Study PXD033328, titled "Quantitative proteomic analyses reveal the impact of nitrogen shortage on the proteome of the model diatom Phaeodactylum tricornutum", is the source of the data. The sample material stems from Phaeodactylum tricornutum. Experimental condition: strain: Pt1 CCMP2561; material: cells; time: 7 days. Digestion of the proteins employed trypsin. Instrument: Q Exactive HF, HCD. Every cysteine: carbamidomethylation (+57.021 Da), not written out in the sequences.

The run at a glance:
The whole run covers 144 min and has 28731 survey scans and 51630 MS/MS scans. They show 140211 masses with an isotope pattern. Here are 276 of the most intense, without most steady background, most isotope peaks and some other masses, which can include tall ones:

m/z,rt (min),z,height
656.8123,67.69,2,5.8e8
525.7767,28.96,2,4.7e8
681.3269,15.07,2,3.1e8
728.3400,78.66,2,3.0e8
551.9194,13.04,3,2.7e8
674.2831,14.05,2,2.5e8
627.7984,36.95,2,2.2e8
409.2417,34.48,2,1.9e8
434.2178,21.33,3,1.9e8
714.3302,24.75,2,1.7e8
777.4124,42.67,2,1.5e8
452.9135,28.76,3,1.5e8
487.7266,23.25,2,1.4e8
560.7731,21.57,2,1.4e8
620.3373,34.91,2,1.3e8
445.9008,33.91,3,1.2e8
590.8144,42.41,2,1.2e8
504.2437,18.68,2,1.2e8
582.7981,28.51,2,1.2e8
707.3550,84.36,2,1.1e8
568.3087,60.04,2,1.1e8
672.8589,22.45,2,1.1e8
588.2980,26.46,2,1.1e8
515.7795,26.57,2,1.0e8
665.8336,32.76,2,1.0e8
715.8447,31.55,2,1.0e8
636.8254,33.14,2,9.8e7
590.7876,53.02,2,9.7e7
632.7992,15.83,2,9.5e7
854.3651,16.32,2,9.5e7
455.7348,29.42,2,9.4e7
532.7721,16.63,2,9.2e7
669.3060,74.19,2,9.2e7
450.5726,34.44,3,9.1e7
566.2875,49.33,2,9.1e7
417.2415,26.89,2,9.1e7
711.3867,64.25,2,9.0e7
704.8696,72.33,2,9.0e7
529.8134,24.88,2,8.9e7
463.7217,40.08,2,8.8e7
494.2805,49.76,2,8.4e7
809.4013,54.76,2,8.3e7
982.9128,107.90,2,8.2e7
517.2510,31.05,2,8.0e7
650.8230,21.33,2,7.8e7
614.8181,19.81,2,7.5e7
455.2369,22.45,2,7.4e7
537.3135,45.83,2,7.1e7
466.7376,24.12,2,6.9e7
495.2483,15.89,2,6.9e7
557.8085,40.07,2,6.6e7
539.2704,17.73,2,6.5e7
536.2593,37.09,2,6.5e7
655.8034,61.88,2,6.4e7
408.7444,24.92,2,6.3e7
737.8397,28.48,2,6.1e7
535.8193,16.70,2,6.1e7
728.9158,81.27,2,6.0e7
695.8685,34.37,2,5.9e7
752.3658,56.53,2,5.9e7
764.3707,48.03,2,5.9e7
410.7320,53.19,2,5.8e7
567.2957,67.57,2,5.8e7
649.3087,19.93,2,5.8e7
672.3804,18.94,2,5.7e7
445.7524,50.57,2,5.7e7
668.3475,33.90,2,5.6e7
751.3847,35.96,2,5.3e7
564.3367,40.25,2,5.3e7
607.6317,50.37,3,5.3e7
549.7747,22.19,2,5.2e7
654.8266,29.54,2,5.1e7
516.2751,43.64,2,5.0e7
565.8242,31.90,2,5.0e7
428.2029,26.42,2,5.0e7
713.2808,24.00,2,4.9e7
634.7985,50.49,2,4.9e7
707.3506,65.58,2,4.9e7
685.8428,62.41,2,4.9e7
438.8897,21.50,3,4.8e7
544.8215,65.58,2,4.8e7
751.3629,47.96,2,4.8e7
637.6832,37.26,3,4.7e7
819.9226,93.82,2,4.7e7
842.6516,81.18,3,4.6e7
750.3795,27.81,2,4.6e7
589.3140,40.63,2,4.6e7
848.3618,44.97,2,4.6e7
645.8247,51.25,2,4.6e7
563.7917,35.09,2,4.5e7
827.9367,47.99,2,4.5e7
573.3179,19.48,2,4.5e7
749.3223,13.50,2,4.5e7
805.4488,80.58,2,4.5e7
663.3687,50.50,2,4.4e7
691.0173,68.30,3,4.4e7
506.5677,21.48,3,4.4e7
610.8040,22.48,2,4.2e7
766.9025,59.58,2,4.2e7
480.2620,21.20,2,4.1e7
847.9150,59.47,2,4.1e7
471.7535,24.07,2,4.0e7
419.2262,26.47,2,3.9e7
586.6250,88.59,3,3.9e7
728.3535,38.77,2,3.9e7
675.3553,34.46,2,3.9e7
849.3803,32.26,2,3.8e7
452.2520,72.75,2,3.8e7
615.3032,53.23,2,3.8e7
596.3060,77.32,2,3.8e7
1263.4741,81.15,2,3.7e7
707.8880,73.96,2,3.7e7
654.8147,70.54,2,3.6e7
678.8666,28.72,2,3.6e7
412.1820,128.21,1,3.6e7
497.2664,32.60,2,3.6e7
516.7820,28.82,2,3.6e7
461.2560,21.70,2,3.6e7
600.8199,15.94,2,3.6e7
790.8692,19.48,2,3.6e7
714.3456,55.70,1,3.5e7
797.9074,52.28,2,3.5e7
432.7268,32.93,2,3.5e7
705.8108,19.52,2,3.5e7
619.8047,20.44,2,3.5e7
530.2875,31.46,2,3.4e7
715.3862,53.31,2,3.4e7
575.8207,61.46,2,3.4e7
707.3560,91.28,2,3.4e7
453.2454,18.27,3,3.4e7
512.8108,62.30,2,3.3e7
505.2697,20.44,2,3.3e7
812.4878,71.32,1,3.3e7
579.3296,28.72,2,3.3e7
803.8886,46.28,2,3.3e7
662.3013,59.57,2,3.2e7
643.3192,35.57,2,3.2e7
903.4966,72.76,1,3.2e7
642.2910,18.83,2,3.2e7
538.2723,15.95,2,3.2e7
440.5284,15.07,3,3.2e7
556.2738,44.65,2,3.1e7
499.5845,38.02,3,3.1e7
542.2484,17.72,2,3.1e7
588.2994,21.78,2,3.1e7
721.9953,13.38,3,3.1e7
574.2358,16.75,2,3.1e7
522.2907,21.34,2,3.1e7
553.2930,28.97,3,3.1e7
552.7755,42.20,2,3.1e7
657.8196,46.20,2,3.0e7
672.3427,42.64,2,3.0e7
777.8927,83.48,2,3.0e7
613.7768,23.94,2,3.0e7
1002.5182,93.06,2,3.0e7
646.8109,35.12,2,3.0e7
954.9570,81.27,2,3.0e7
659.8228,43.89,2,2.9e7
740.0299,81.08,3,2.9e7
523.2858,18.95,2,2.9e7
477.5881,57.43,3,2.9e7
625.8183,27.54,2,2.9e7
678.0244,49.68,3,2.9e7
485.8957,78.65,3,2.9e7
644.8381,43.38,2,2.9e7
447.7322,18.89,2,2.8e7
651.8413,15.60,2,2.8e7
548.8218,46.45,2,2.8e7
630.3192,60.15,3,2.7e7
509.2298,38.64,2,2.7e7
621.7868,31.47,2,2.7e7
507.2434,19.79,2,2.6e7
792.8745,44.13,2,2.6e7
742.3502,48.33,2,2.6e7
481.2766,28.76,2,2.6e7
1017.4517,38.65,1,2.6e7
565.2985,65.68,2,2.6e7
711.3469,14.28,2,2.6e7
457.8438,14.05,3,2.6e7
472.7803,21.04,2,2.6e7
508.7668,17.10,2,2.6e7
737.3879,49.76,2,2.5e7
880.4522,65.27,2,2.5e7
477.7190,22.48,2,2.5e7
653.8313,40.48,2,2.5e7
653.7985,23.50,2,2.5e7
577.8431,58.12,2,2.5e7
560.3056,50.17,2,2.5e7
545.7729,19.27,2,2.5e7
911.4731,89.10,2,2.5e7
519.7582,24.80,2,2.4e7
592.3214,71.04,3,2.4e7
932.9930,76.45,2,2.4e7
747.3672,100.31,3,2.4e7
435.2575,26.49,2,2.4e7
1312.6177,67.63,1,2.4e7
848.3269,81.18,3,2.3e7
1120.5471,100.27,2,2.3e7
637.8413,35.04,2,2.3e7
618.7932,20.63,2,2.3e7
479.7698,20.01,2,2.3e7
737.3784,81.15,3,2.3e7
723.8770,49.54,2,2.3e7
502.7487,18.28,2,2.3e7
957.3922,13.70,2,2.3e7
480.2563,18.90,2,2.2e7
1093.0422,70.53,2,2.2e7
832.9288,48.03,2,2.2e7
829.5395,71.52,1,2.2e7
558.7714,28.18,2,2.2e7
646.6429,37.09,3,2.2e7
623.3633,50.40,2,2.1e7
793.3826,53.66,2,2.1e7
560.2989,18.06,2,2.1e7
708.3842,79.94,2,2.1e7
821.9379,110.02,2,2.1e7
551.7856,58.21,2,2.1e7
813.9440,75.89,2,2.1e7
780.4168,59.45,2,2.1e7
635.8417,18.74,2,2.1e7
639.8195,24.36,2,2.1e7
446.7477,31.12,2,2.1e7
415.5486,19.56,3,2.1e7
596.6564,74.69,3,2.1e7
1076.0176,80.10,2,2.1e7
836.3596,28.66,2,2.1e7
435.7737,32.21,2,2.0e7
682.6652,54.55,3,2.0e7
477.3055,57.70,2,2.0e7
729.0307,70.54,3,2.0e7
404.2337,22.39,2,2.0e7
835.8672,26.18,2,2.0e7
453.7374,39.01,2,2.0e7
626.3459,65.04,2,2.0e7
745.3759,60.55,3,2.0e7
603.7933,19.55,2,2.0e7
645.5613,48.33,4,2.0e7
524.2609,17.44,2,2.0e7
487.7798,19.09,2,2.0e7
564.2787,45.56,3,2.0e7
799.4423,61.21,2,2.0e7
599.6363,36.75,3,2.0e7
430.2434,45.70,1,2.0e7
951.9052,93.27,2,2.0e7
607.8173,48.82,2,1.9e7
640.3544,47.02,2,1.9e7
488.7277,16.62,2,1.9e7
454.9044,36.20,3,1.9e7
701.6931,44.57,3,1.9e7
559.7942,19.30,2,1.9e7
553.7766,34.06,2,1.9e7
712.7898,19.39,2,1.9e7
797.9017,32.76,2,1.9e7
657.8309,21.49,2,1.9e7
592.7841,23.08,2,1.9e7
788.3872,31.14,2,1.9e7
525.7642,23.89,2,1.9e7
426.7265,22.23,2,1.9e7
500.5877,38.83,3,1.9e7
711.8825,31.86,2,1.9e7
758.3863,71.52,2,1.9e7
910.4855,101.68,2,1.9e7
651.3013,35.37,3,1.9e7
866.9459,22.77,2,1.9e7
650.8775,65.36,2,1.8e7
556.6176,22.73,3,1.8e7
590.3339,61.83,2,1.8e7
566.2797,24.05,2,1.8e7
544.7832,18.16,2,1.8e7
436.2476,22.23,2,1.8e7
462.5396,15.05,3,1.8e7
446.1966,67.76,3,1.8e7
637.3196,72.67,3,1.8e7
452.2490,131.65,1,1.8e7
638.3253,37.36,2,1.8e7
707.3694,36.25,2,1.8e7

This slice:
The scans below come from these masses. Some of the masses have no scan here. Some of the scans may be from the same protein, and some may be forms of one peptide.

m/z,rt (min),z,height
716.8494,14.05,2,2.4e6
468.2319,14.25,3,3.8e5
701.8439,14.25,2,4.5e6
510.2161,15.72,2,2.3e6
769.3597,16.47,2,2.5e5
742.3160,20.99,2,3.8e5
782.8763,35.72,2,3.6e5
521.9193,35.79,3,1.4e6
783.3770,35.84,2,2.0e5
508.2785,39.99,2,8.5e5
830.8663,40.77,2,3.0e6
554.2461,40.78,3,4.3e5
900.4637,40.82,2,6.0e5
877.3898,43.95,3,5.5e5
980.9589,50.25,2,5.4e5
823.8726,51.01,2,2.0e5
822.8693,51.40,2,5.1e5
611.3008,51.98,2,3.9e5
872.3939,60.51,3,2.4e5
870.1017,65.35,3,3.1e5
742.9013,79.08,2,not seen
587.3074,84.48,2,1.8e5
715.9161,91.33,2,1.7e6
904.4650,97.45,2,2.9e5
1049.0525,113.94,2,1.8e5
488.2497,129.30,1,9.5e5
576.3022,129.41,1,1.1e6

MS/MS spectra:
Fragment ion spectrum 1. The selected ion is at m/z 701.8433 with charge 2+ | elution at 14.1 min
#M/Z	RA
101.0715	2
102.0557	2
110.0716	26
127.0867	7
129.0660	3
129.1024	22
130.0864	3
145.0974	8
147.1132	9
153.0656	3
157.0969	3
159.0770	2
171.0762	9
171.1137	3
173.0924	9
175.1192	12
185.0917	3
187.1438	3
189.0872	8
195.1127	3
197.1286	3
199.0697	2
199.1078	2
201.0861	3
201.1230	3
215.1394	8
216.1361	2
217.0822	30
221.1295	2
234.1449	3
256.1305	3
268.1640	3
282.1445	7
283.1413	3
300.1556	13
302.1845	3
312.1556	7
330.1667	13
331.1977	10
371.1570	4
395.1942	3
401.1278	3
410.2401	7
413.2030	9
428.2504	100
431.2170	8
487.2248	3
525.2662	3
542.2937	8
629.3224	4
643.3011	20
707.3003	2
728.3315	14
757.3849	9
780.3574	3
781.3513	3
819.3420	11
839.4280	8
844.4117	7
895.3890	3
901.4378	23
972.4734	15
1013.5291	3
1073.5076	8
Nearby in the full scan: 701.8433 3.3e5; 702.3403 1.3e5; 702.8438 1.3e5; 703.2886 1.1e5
Best hit: TDLTAGSGASNPPSK, probability 0.99
Protein: NAD(P)-binding protein (PHATRDRAFT_45918, B7FZ57)
Explained peaks:
mz,ion
428.2504,y4
217.0822,b2
901.4378,y10
129.1024,y1-H2O
972.4734,y11
330.1667,b3
331.1977,y3
757.3849,y8
413.2030,b4-H2O
173.0924,internal TA
147.1132,y1
542.2937,y5
189.0872,a2
431.2170,b4
145.0974,internal TA-CO
215.1394,internal LT
844.4117,y9
410.2401,y4-H2O
312.1556,b3-H2O
282.1445,internal PPS
629.3224,y6
157.0969,internal PS-CO
129.0660,internal AG
234.1449,y2
187.1438,internal LT-CO
185.0917,internal PS
197.1286,internal LT-H2O
130.0864,y1-NH3
525.2662,y5-NH3
195.1127,internal PP
199.0697,b2-H2O
101.0715,internal AG-CO
216.1361,y2-H2O
159.0770,internal AS

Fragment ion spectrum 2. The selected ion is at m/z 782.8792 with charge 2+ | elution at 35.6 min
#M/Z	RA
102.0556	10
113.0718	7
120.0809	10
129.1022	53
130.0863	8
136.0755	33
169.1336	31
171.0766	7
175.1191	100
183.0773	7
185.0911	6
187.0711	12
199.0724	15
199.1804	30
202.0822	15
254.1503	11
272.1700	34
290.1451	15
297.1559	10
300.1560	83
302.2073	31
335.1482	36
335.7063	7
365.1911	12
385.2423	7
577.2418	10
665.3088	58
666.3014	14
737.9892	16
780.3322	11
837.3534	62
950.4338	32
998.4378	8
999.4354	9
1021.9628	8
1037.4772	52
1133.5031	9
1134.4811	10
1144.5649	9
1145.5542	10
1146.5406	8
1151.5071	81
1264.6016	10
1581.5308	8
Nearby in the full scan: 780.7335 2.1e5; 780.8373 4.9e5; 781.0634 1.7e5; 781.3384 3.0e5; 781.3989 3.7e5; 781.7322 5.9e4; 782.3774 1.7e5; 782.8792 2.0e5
Best hit: ADLINSLGDSCKDR via the M+1 peak, probability 0.99
Protein: NAD(P)-binding protein (PHATRDRAFT_45918, B7FZ57)
Explained peaks:
mz,ion
175.1191,y1
300.1560,b3
1151.5071,y10
837.3534,y7
665.3088,y5
1037.4772,y9
950.4338,y8
202.0822,internal NS
290.1451,y2
187.0711,b2
780.3322,y6
1134.4811,y10-NH3
1264.6016,y11
1133.5031,y10-H2O

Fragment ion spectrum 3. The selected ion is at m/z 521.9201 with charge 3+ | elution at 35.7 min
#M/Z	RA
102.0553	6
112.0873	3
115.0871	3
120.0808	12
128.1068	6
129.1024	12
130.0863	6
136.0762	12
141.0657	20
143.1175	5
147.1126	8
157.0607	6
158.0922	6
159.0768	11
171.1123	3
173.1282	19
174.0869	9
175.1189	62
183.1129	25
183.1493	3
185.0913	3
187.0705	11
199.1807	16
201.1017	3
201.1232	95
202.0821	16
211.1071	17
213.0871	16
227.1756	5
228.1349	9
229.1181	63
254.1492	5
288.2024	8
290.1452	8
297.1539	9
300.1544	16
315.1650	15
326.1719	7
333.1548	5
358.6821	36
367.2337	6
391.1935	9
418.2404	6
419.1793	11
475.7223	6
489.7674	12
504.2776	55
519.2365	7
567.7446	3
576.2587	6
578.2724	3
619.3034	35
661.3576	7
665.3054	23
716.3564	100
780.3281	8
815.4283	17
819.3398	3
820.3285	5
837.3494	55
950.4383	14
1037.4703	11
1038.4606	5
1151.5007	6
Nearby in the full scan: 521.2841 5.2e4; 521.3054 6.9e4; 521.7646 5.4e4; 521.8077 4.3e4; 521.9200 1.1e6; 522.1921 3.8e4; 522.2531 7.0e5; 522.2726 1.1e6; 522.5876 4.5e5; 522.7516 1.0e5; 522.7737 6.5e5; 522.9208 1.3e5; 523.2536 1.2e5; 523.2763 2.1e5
Best hit: ADLINSLGDSCKDR, probability 0.99
Protein: NAD(P)-binding protein (PHATRDRAFT_45918, B7FZ57)
Explained peaks:
mz,ion
175.1189,y1
837.3494,y7
665.3054,y5
300.1544,b3
315.1650,internal INS
950.4383,y8
1037.4703,y9
159.0768,a2
419.1793,y7^2
187.0705,b2
297.1539,internal INS-H2O
780.3281,y6
290.1452,y2
519.2365,y9^2
475.7223,y8^2
158.0922,y1-NH3
576.2587,y10^2
1151.5007,y10
418.2404,y3
333.1548,y5^2
820.3285,y7-NH3
567.7446,y10-NH3^2
578.2724,y4
819.3398,y7-H2O
112.0873,imm R-NH3
Apparently also in the isolation window: EVVPDLTDR (2+, m/z 522.27): b2 229.1181, y3 391.1935, y4 504.2776, y5 619.3034, y6 716.3564, y7 815.4283

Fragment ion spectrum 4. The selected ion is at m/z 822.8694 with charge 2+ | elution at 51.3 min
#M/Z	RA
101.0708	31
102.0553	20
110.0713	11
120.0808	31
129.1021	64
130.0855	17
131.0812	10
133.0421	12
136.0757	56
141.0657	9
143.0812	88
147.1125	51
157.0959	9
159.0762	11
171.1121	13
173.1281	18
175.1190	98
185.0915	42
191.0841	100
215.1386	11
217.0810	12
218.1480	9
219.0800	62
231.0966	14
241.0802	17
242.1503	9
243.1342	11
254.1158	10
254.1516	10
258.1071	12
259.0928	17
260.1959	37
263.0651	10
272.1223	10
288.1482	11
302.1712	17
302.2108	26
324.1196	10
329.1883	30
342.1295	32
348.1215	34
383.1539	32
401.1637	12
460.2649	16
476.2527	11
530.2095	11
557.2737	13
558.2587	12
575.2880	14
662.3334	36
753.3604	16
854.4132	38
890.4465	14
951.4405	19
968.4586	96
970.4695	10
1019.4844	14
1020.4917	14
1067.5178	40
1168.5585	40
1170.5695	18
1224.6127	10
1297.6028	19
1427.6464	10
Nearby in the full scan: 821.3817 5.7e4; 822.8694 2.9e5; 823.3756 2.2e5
Best hit: SMEETVNTNYFGPR, probability 0.99
Protein: NAD(P)-binding protein (PHATRDRAFT_45918, B7FZ57)
Explained peaks:
mz,ion
191.0841,a2
175.1190,y1
968.4586,y8
219.0800,b2
136.0757,imm Y
1168.5585,y10
1067.5178,y9
854.4132,y7
348.1215,b3
120.0808,imm F
329.1883,y3
102.0553,imm E
1297.6028,y11
951.4405,y8-NH3
753.3604,y6
231.0966,internal ET
476.2527,y4

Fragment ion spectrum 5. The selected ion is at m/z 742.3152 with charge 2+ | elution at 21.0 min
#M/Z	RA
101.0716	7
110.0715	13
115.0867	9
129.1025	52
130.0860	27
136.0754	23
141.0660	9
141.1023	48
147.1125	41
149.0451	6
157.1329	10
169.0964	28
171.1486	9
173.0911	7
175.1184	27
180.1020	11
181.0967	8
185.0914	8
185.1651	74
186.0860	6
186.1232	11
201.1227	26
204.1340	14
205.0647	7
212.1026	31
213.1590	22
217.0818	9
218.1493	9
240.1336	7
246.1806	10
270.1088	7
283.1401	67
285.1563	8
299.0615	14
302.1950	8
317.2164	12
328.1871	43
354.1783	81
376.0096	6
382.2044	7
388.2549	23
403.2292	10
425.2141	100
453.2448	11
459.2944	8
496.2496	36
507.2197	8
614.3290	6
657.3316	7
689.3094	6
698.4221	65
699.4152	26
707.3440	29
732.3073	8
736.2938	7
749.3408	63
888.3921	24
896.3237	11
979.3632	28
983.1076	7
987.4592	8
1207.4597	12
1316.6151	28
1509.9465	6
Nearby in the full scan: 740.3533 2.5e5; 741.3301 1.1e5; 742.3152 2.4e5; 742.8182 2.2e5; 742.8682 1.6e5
Best hit: IVDIM[Oxidation]CNDCEAK, probability 0.99
Protein: Uncharacterized protein (PHATRDRAFT_12877, B7G0I6)
Explained peaks:
mz,ion
185.1651,a2
129.1025,y1-H2O
328.1871,b3
147.1125,y1
979.3632,y8-CH4SO
130.0860,y1-NH3
201.1227,y2-NH3
213.1590,b2
896.3237,y7
218.1493,y2
507.2197,y4
736.2938,y6

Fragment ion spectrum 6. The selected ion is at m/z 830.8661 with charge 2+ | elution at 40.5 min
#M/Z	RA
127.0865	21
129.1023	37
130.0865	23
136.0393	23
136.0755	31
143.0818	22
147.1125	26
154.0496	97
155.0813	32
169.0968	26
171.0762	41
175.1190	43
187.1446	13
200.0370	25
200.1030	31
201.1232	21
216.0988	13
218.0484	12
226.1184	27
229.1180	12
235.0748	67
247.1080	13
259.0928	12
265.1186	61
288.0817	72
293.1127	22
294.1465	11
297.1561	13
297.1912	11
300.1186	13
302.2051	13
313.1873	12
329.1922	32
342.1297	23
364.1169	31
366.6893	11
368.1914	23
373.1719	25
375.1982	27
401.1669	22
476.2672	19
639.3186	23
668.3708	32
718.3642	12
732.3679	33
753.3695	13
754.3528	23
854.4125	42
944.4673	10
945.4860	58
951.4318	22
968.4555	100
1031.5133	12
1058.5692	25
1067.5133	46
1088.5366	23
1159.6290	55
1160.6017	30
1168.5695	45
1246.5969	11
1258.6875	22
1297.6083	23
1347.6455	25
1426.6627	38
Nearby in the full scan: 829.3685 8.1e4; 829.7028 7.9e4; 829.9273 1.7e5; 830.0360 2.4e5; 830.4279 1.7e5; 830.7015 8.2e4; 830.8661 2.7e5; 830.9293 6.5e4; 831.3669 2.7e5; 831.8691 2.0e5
Relative to scan 4, the neutral mass is about 15.99 Da heavier. Shared peaks include scan 4's y1, y3, y6, y7, y8, y9, y10 and y11. Shifted by that mass: that scan's b2 to 235.0748, b3 to 364.1169.
Best hit: SM[Oxidation]EETVNTNYFGPR, probability 0.99
Protein: NAD(P)-binding protein (PHATRDRAFT_45918, B7FZ57)
Explained peaks:
mz,ion
968.4555,y8
235.0748,b2
1067.5133,y9
1168.5695,y10
175.1190,y1
854.4125,y7
171.0762,b2-CH4SO
1426.6627,y12
329.1922,y3
364.1169,b3
136.0755,imm Y
1297.6083,y11
639.3186,y5
951.4318,y8-NH3
476.2672,y4
300.1186,b3-CH4SO
753.3695,y6
Apparently also in the isolation window: QAITSAGSGAAAALDAER (2+, m/z 830.42): b2 200.1030, b3 313.1873, y3 375.1982, y11 1031.5133, y12 1088.5366, y14 1246.5969, y15 1347.6455

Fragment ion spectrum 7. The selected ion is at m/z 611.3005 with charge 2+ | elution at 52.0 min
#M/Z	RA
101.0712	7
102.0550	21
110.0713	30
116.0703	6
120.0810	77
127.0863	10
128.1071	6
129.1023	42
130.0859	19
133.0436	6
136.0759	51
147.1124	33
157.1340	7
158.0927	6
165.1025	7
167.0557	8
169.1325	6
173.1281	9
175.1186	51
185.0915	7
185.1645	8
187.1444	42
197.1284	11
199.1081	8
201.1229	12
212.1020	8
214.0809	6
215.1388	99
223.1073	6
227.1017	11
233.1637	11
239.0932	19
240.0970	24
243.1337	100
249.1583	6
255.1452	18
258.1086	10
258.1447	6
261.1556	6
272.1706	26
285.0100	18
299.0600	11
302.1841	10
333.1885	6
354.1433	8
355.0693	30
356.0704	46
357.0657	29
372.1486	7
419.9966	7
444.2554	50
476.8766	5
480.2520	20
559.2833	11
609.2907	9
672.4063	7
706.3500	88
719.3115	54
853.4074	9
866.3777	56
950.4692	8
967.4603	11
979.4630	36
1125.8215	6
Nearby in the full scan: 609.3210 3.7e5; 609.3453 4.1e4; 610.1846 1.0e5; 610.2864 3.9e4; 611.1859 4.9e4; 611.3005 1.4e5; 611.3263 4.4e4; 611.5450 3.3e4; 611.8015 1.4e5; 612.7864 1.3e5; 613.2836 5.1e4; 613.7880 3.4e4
Best hit: LEIFCDTAPR, probability 0.99
Protein: Peptidyl-prolyl cis-trans isomerase (PHATRDRAFT_23203, B7GAH5)
Explained peaks:
mz,ion
243.1337,b2
215.1388,a2
120.0810,imm F
866.3777,y7
719.3115,y6
175.1186,y1
444.2554,y4
979.4630,y8
272.1706,y2
102.0550,imm E
255.1452,y2-NH3
559.2833,y5
133.0436,imm C(cam)
158.0927,y1-NH3

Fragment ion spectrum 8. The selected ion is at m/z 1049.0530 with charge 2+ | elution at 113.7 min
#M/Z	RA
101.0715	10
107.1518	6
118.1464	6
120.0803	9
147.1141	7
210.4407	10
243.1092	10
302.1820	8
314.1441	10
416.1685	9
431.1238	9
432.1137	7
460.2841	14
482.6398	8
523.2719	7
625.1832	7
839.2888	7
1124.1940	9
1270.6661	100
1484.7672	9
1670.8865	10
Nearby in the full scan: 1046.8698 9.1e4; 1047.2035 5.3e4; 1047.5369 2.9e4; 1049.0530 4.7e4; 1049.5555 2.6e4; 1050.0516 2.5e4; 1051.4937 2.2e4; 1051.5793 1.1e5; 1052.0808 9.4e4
Best hit: LNQAWTIPGGLEELDTIAR, probability 0.60
Protein: NAD(P)-binding protein (PHATRDRAFT_45918, B7FZ57), if the peptide is right
Explained peaks:
mz,ion
1270.6661,y12
460.2841,y4
314.1441,internal NQA
243.1092,internal NQ
1670.8865,y15
101.0715,imm Q
1484.7672,y14

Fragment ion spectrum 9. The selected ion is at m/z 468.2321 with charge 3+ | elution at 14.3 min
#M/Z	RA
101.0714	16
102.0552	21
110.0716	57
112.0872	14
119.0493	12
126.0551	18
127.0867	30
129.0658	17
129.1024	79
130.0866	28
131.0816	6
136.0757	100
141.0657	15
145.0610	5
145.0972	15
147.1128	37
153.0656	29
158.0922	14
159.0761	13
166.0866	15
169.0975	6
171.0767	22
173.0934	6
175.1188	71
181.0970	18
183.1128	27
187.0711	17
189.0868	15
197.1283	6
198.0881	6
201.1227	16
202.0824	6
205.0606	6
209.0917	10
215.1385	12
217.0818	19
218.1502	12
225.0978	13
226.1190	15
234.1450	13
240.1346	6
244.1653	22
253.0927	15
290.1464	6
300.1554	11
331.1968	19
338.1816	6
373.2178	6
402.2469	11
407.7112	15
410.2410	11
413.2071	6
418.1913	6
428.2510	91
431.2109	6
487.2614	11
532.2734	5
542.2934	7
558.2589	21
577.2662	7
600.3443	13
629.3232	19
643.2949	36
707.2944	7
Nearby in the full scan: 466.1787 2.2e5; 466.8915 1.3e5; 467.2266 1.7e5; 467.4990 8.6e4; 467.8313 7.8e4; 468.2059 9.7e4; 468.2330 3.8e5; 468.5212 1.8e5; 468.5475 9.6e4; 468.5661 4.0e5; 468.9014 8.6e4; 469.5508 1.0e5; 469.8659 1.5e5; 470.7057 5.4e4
The same neutral mass as scan 1, at another charge and at about the same time. The peaks in common include that scan's b2, b4, y1, y2, y3, y4, y5 and y6.
Best hit: TDLTAGSGASNPPSK, probability 0.99
Protein: NAD(P)-binding protein (PHATRDRAFT_45918, B7FZ57)
Explained peaks:
mz,ion
428.2510,y4
129.1024,y1-H2O
147.1128,y1
130.0866,y1-NH3
217.0818,b2
629.3232,y6
331.1968,y3
189.0868,a2
234.1450,y2
410.2410,y4-H2O
542.2934,y5
202.0824,internal GSG
431.2109,b4
413.2071,b4-H2O

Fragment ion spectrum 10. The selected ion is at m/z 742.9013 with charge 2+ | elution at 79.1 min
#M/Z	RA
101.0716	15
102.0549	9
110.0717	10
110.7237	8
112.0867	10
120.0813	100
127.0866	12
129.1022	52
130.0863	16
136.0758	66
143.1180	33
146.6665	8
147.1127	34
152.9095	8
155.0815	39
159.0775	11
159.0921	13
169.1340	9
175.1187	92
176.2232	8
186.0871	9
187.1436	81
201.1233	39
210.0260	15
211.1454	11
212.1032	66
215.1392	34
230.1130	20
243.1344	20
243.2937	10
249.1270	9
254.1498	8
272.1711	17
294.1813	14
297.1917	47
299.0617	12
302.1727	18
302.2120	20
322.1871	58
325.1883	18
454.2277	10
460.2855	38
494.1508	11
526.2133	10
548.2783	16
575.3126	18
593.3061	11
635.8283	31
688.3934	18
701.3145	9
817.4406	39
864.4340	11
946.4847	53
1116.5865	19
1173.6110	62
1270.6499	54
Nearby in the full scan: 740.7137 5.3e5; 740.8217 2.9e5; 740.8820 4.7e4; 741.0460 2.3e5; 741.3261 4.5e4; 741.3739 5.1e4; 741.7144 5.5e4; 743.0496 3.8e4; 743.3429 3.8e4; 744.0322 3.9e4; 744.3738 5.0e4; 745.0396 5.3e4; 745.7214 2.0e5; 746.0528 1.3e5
Best hit: TIPGGLEELDTIAR, probability 0.99
Protein: NAD(P)-binding protein (PHATRDRAFT_45918, B7FZ57)
Explained peaks:
mz,ion
175.1187,y1
187.1436,a2
212.1032,internal PGG
1173.6110,y11
1270.6499,y12
946.4847,y8
817.4406,y7
460.2855,y4
215.1392,b2
635.8283,y12^2
1116.5865,y10
325.1883,internal IPGG
688.3934,y6
575.3126,y5
294.1813,b3-H2O
112.0867,imm R-NH3
454.2277,internal PGGLE
102.0549,imm E

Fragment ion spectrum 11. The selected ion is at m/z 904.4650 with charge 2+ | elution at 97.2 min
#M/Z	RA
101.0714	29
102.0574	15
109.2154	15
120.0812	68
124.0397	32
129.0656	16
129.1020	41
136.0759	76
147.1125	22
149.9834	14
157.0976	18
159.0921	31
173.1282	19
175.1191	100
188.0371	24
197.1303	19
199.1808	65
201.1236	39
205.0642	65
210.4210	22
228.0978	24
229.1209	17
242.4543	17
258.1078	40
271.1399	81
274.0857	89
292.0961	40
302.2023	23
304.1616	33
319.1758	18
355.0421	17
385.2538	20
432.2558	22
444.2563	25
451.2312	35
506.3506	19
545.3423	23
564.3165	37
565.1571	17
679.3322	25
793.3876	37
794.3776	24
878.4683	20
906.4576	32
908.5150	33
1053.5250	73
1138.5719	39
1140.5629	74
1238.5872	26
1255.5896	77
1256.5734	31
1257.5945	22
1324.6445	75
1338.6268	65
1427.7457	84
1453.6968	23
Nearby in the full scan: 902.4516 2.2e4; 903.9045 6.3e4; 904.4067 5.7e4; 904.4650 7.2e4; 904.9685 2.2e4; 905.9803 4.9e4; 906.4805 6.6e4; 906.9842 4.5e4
Best hit: LLQEWDDTYVLLGSR, probability 0.99
Protein: NAD(P)-binding protein (PHATRDRAFT_45918, B7FZ57)
Explained peaks:
mz,ion
175.1191,y1
136.0759,imm Y
1324.6445,y11
199.1808,a2
1138.5719,y10
908.5150,y8
159.0921,imm W
101.0714,imm Q
545.3423,y5
1453.6968,y12
432.2558,y4
319.1758,y3

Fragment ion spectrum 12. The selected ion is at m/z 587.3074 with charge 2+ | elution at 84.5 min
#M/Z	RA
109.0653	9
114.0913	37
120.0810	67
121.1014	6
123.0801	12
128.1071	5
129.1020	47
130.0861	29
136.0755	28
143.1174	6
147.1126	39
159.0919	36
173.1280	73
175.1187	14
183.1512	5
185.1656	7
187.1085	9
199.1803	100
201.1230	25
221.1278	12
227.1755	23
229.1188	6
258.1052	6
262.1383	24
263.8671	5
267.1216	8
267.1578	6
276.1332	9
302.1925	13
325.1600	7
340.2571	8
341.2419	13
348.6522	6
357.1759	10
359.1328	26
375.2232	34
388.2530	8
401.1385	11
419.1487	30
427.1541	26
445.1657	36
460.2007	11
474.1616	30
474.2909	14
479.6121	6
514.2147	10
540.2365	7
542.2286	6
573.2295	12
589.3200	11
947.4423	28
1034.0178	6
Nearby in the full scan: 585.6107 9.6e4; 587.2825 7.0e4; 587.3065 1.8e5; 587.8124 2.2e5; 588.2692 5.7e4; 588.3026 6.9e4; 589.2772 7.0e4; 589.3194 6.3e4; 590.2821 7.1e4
Best hit: LLDGWDVLDK, probability 0.90
Protein: Peptidyl-prolyl cis-trans isomerase (PHATRDRAFT_23203, B7GAH5)
Explained peaks:
mz,ion
199.1803,a2
129.1020,y1-H2O
147.1126,y1
159.0919,imm W
375.2232,y3
474.1616,internal DGWD
130.0861,y1-NH3
947.4423,y8
359.1328,internal DGW
262.1383,y2
227.1755,b2
474.2909,y4
589.3200,y5

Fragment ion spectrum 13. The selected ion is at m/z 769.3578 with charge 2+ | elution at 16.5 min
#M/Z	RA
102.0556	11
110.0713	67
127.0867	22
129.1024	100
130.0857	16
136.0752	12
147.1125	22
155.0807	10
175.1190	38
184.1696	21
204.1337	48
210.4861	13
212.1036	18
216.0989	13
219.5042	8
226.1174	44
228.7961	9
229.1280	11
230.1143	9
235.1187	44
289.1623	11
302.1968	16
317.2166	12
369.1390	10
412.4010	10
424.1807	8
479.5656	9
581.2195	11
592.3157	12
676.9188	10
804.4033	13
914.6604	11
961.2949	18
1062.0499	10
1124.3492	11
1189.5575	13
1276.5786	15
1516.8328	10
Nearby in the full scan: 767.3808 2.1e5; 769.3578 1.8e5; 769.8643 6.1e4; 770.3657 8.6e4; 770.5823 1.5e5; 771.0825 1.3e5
Best hit: unassigned

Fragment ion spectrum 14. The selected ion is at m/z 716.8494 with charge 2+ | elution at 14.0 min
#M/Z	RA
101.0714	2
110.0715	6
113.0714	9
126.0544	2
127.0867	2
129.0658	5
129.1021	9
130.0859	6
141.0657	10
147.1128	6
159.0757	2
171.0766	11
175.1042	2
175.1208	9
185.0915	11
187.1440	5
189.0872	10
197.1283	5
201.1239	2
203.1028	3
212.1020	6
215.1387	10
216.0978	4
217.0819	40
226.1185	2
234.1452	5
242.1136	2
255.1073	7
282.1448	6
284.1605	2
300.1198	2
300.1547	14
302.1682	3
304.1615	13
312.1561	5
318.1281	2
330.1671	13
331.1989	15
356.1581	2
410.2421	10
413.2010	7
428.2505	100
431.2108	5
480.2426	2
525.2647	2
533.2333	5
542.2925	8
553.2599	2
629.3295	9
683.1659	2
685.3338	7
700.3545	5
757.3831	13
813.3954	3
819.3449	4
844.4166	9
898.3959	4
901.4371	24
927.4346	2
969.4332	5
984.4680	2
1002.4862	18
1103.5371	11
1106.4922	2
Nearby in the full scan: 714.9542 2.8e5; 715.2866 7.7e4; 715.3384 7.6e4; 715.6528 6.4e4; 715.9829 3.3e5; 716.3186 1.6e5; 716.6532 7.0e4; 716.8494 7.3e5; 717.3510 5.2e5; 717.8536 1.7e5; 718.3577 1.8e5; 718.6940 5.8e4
Best hit: TDLTTGSGASNPPSK, probability 0.99
Protein: a variant or close relative of NAD(P)-binding protein (PHATRDRAFT_45918, B7FZ57)
Explained peaks:
mz,ion
428.2505,y4
217.0819,b2
901.4371,y10
1002.4862,y11
331.1989,y3
757.3831,y8
330.1671,b3
1103.5371,y12
185.0915,internal PS
189.0872,a2
215.1387,internal LT
141.0657,internal TG-H2O
410.2421,y4-H2O
129.1021,y1-H2O
844.4166,y9
629.3295,y6
542.2925,y5
413.2010,b4-H2O
130.0859,y1-NH3
147.1128,y1
282.1448,internal PPS
212.1020,internal NP
129.0658,internal GA
312.1561,b3-H2O
431.2108,b4
197.1283,internal LT-H2O
234.1452,y2
187.1440,internal LT-CO
216.0978,internal SGA
203.1028,internal TT
302.1682,a3
525.2647,y5-NH3
984.4680,y11-H2O
159.0757,internal TG
101.0714,internal GA-CO

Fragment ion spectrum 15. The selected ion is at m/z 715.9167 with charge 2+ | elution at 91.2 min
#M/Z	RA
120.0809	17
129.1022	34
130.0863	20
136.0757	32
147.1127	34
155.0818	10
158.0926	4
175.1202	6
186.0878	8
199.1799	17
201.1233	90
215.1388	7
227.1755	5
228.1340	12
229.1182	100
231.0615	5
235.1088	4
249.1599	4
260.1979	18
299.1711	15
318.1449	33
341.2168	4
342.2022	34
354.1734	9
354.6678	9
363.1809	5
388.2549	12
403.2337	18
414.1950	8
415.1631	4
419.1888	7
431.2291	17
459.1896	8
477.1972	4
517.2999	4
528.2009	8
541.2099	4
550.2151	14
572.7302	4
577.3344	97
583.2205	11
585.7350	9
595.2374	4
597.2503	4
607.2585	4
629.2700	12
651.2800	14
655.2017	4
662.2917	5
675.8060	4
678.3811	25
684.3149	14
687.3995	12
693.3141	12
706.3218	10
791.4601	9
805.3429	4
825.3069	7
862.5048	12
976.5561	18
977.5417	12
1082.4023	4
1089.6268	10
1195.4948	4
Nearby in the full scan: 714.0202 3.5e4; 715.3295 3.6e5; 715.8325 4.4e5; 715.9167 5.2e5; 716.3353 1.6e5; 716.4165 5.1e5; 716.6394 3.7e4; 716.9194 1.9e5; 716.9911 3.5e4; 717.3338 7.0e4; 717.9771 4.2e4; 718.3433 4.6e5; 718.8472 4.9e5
Best hit: DLIINAITPGYIK, probability 0.99
Protein: NAD(P)-binding protein (PHATRDRAFT_45918, B7FZ57)
Explained peaks:
mz,ion
229.1182,b2
577.3344,y5
201.1233,a2
147.1127,y1
342.2022,b3
129.1022,y1-H2O
318.1449,internal PGY
136.0757,imm Y
678.3811,y6
130.0863,y1-NH3
976.5561,y9
260.1979,y2
431.2291,internal PGYI
199.1799,internal LI-CO
299.1711,internal INA
862.5048,y8
228.1340,internal IN
1089.6268,y10
155.0818,internal PG
791.4601,y7
186.0878,internal NA
215.1388,internal IT
227.1755,internal LI
158.0926,internal NA-CO
341.2168,internal IIN

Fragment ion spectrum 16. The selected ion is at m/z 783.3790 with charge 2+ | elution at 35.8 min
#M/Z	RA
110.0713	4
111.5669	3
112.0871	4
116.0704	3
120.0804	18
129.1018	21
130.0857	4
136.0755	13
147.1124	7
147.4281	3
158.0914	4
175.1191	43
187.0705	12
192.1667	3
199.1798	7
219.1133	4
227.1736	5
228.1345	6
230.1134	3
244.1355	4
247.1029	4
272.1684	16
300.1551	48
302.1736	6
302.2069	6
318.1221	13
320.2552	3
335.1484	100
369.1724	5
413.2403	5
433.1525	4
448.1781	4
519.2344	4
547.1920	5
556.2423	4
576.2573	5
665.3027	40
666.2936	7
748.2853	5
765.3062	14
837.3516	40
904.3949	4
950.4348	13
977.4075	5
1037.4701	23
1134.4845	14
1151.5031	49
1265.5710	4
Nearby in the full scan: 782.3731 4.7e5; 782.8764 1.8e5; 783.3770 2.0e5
Best hit: ADLINSLGDSCKDR via the M+2 peak, probability 0.99
Protein: NAD(P)-binding protein (PHATRDRAFT_45918, B7FZ57)
Explained peaks:
mz,ion
1151.5031,y10
300.1551,b3
175.1191,y1
837.3516,y7
665.3027,y5
1037.4701,y9
1134.4845,y10-NH3
950.4348,y8
187.0705,b2
199.1798,internal LI-CO
228.1345,internal IN
576.2573,y10^2
413.2403,b4
227.1736,internal LI
519.2344,y9^2
158.0914,y1-NH3
112.0871,imm R-NH3

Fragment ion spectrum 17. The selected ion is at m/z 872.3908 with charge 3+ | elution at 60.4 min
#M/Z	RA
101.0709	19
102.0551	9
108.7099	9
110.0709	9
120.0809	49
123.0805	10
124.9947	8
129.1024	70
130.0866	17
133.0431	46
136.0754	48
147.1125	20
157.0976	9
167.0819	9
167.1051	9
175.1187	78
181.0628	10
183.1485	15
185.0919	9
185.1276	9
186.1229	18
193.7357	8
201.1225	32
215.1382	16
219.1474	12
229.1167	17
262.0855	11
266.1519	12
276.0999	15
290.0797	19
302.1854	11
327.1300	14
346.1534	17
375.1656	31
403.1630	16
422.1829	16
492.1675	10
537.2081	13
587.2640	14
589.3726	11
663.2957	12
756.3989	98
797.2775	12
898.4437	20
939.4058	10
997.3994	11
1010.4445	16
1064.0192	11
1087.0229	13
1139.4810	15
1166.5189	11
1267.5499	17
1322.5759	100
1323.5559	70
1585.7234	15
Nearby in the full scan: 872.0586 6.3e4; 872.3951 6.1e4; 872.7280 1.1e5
Best hit: TTCELIASACGKPVETVMEDCSR via the M+1 peak, probability 0.90
Protein: ATP-dependent Clp protease proteolytic subunit (PTTT1_LOCUS45528, A0A8J9TC99)
Explained peaks:
mz,ion
1322.5759,y11
175.1187,y1
133.0431,imm C(cam)
346.1534,internal CGK
422.1829,y3
403.1630,internal CEL
537.2081,y4
797.2775,y6
997.3994,y8
492.1675,b4
185.0919,b2-H2O
102.0551,imm E

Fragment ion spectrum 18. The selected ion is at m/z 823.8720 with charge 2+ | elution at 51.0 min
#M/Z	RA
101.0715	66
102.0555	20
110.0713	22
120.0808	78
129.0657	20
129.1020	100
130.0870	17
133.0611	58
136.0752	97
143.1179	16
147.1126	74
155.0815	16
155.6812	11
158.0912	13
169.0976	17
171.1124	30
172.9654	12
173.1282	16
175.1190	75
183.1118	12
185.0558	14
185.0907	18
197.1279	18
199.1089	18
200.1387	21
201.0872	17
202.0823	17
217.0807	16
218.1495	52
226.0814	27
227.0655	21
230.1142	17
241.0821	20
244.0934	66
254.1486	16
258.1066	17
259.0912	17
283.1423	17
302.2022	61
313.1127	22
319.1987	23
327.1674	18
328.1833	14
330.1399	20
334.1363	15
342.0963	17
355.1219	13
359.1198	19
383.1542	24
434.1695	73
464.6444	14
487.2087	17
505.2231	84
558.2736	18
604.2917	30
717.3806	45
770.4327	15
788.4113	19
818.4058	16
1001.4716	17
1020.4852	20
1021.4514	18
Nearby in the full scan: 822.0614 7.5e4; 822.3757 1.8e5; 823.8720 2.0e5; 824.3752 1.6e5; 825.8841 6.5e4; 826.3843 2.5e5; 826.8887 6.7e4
Best hit: DQDEEELALVGDDAK, probability 0.99
Protein: Protein ENHANCED DISEASE RESISTANCE 2 C-terminal domain-containing protein (PHATRDRAFT_48806, B7G8F6)
Explained peaks:
mz,ion
129.1020,y1-H2O
505.2231,y5
147.1126,y1
101.0715,imm Q
244.0934,b2
218.1495,y2
717.3806,y7
604.2917,y6
226.0814,b2-H2O
200.1387,y2-H2O
227.0655,b2-NH3
102.0555,imm E
359.1198,b3
788.4113,y8
487.2087,y5-H2O
130.0870,y1-NH3
342.0963,b3-NH3

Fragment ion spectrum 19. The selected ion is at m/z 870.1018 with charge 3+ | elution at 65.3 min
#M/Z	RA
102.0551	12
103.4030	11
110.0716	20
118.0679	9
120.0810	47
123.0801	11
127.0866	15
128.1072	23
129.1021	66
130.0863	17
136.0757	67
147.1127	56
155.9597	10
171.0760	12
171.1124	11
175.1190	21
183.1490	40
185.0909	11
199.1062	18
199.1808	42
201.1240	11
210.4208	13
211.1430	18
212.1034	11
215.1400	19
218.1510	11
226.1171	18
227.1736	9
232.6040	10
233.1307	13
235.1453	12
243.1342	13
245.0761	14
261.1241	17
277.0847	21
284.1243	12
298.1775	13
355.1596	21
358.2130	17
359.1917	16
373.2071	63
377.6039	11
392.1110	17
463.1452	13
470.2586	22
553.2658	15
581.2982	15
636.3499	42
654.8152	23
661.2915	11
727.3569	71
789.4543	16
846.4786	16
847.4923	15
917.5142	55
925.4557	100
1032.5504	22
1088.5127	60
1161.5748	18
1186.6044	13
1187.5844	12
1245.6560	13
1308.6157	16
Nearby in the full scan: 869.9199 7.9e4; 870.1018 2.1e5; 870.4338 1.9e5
Best hit: ITVHANPLADEM[Oxidation]IVYPTPEGAPEK, probability 0.99
Protein: Peptidyl-prolyl cis-trans isomerase (PHATRDRAFT_23203, B7GAH5)
Explained peaks:
mz,ion
925.4557,y9
727.3569,y7
136.0757,imm Y
129.1021,y1-H2O
373.2071,y3
1088.5127,y10
147.1127,y1
917.5142,b9
636.3499,b6
183.1490,internal PL-CO
654.8152,b12^2
1032.5504,b10
277.0847,internal EM[Oxidation]
355.1596,internal PEGA
110.0716,imm H
215.1400,b2
199.1062,internal PT
226.1171,internal GAP
1161.5748,b11
211.1430,internal PL
261.1241,internal M[Oxidation]I
130.0863,y1-NH3
392.1110,internal DEM[Oxidation]
1308.6157,b12
846.4786,b8
581.2982,b11^2
245.0761,internal DE
233.1307,internal M[Oxidation]I-CO
463.1452,internal ADEM[Oxidation]
102.0551,imm E
1187.5844,y11
284.1243,internal PEG
201.1240,internal TV
171.1124,internal PT-CO
212.1034,internal NP

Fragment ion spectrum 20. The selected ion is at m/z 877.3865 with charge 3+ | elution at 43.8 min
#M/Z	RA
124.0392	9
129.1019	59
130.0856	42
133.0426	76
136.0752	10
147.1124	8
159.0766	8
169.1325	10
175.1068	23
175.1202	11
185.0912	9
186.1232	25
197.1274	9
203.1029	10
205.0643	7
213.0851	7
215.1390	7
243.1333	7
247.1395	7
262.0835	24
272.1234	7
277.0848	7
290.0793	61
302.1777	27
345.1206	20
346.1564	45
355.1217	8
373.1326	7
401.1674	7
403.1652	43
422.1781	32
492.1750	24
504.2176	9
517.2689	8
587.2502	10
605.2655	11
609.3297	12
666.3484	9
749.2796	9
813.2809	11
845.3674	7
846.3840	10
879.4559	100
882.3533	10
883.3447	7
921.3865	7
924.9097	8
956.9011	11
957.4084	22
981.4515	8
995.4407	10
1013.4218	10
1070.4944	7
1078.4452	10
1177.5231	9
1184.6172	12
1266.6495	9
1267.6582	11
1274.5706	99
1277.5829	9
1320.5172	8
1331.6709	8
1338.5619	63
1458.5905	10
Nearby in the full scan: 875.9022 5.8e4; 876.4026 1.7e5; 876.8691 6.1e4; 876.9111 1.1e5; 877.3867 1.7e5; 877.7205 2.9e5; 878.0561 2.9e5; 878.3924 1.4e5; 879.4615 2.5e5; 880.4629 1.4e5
Best hit: TTCELIASACGKPVETVM[Oxidation]EDCSR, probability 0.90
Protein: ATP-dependent Clp protease proteolytic subunit (PTTT1_LOCUS45528, A0A8J9TC99)
Explained peaks:
mz,ion
1274.5706,b12-H2O
133.0426,imm C(cam)
1338.5619,y11
346.1564,internal CGK
403.1652,internal CEL
422.1781,y3
492.1750,b4
175.1068,a2
957.4084,y17^2 13C
345.1206,b3-H2O
175.1202,y1
813.2809,y6
605.2655,b5
956.9011,y17^2
1013.4218,y8
203.1029,b2
1078.4452,y9-CH4SO
587.2502,b5-H2O
185.0912,b2-H2O
924.9097,y17-CH4SO^2
921.3865,y16^2

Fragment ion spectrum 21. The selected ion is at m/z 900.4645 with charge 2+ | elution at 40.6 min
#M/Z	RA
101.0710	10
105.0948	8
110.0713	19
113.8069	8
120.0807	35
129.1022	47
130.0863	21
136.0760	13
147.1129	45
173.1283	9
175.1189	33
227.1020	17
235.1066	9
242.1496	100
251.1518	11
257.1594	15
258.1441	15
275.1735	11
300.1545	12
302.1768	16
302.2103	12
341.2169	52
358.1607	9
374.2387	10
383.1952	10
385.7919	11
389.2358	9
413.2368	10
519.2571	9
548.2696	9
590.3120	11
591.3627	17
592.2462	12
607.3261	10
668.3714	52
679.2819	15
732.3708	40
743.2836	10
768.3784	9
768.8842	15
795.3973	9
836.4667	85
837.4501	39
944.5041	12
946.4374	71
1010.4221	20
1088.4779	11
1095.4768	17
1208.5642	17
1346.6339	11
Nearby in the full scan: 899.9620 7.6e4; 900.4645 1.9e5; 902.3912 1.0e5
Best hit: LQVIHLDTSSDESVQK via the M+1 peak, probability 0.99
Protein: NAD(P)-binding protein (PHATRDRAFT_45918, B7FZ57)
Explained peaks:
mz,ion
242.1496,b2
341.2169,b3
129.1022,y1-H2O
147.1129,y1
130.0863,y1-NH3
110.0713,imm H
591.3627,b5
1208.5642,y11
1095.4768,y10
257.1594,y2-H2O
258.1441,y2-NH3
590.3120,y5
275.1735,y2
101.0710,imm Q
374.2387,y3

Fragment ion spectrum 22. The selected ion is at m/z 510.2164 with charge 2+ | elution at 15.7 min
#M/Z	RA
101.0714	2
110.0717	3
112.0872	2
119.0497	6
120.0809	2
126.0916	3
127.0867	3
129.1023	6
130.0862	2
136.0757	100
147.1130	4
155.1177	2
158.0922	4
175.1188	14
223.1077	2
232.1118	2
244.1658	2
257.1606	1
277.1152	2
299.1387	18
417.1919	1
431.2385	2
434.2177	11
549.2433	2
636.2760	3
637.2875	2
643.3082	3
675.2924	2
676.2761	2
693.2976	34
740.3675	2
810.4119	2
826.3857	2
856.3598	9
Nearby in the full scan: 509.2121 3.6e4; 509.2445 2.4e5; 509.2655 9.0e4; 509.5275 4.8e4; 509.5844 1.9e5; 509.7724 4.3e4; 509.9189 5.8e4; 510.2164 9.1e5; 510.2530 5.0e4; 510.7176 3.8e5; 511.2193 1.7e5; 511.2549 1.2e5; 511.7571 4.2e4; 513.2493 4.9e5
Best hit: YYGSDCVR, probability 0.99
Protein: NAD(P)-binding protein (PHATRDRAFT_45918, B7FZ57)
Explained peaks:
mz,ion
136.0757,imm Y
693.2976,y6
299.1387,a2
175.1188,y1
434.2177,y3
856.3598,y7
158.0922,y1-NH3
636.2760,y5
549.2433,y4
675.2924,y6-H2O
676.2761,y6-NH3
112.0872,imm R-NH3
257.1606,y2-NH3
417.1919,y3-NH3

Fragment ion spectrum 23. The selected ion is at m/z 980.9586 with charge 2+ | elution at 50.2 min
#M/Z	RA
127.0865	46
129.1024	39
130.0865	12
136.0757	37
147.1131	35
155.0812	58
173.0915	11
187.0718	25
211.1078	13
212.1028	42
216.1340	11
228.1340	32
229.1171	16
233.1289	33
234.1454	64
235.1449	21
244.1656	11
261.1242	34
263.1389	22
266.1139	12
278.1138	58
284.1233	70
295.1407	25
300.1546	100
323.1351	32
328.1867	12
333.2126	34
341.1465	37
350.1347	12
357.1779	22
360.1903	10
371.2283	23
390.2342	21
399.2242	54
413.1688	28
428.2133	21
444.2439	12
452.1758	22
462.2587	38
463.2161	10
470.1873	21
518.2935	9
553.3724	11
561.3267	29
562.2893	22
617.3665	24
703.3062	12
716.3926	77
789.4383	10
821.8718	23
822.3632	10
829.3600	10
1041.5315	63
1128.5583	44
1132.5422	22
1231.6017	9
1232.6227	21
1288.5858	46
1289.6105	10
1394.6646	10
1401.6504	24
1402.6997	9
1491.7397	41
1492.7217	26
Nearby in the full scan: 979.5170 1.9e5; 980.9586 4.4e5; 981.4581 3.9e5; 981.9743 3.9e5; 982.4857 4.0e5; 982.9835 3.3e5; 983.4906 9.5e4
Best hit: GPGEEPYVNNDDLVEVSK, probability 0.99
Protein: NAD(P)-binding protein (PHATRDRAFT_45918, B7FZ57)
Explained peaks:
mz,ion
284.1233,internal PGE
234.1454,y2
155.0812,b2
127.0865,a2
212.1028,b3
1491.7397,y13
129.1024,y1-H2O
462.2587,y4
136.0757,imm Y
341.1465,b4
147.1131,y1
333.2126,y3
323.1351,b4-H2O
561.3267,y5
413.1688,internal PGEE
1132.5422,y10
452.1758,b5-H2O
470.1873,b5
703.3062,internal PYVNND
444.2439,y4-H2O
130.0865,y1-NH3
328.1867,internal DLV
266.1139,internal PGE-H2O
216.1340,y2-H2O
789.4383,y7
360.1903,internal PYV
1394.6646,y12
829.3600,b8
1231.6017,y11

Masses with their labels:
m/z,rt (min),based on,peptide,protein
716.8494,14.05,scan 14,TDLTTGSGASNPPSK,a variant or close relative of NAD(P)-binding protein (B7FZ57)
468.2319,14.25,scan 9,TDLTAGSGASNPPSK,NAD(P)-binding protein (B7FZ57)
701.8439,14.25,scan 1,TDLTAGSGASNPPSK,NAD(P)-binding protein (B7FZ57)
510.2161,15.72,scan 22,YYGSDCVR,NAD(P)-binding protein (B7FZ57)
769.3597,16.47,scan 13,unassigned,-
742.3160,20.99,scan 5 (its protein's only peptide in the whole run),IVDIM[Oxidation]CNDCEAK,Uncharacterized protein (B7G0I6) (rests on one peptide)
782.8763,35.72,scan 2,ADLINSLGDSCKDR via the M+1 peak,NAD(P)-binding protein (B7FZ57)
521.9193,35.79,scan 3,ADLINSLGDSCKDR,NAD(P)-binding protein (B7FZ57)
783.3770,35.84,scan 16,ADLINSLGDSCKDR via the M+2 peak,NAD(P)-binding protein (B7FZ57)
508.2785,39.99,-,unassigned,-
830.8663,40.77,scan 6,SM[Oxidation]EETVNTNYFGPR,NAD(P)-binding protein (B7FZ57)
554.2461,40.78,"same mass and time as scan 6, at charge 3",SM[Oxidation]EETVNTNYFGPR,NAD(P)-binding protein (B7FZ57)
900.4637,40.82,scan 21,LQVIHLDTSSDESVQK via the M+1 peak,NAD(P)-binding protein (B7FZ57)
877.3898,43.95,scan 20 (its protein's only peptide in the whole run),TTCELIASACGKPVETVM[Oxidation]EDCSR,ATP-dependent Clp protease proteolytic subunit (A0A8J9TC99) (rests on one peptide)
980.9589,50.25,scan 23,GPGEEPYVNNDDLVEVSK,NAD(P)-binding protein (B7FZ57)
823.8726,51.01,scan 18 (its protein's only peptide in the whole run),DQDEEELALVGDDAK,Protein ENHANCED DISEASE RESISTANCE 2 C-terminal domain-containing protein (B7G8F6) (rests on one peptide)
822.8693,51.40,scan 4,SMEETVNTNYFGPR,NAD(P)-binding protein (B7FZ57)
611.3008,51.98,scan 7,LEIFCDTAPR,Peptidyl-prolyl cis-trans isomerase (B7GAH5)
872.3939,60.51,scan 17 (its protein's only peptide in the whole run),TTCELIASACGKPVETVMEDCSR via the M+1 peak,ATP-dependent Clp protease proteolytic subunit (A0A8J9TC99) (rests on one peptide)
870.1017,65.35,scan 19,ITVHANPLADEM[Oxidation]IVYPTPEGAPEK,Peptidyl-prolyl cis-trans isomerase (B7GAH5)
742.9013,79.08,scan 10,TIPGGLEELDTIAR,NAD(P)-binding protein (B7FZ57)
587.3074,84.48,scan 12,LLDGWDVLDK,Peptidyl-prolyl cis-trans isomerase (B7GAH5)
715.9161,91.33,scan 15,DLIINAITPGYIK,NAD(P)-binding protein (B7FZ57)
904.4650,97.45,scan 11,LLQEWDDTYVLLGSR,NAD(P)-binding protein (B7FZ57)
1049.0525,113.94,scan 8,LNQAWTIPGGLEELDTIAR (uncertain),"NAD(P)-binding protein (B7FZ57), if the peptide is right"
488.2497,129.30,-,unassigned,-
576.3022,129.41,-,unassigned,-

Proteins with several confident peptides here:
- Scans 1, 2, 3, 4, 6, 9, 10, 11, 14, 15, 16, 21, 22 and 23: 10 peptides of NAD(P)-binding protein (PHATRDRAFT_45918, B7FZ57) or of its close relatives. Scan 8 may belong here too.
- Scans 7, 12 and 19: 3 peptides of Peptidyl-prolyl cis-trans isomerase (PHATRDRAFT_23203, B7GAH5). These scans cover residues 14-23, 124-133 and 162-185 of its 187 residues.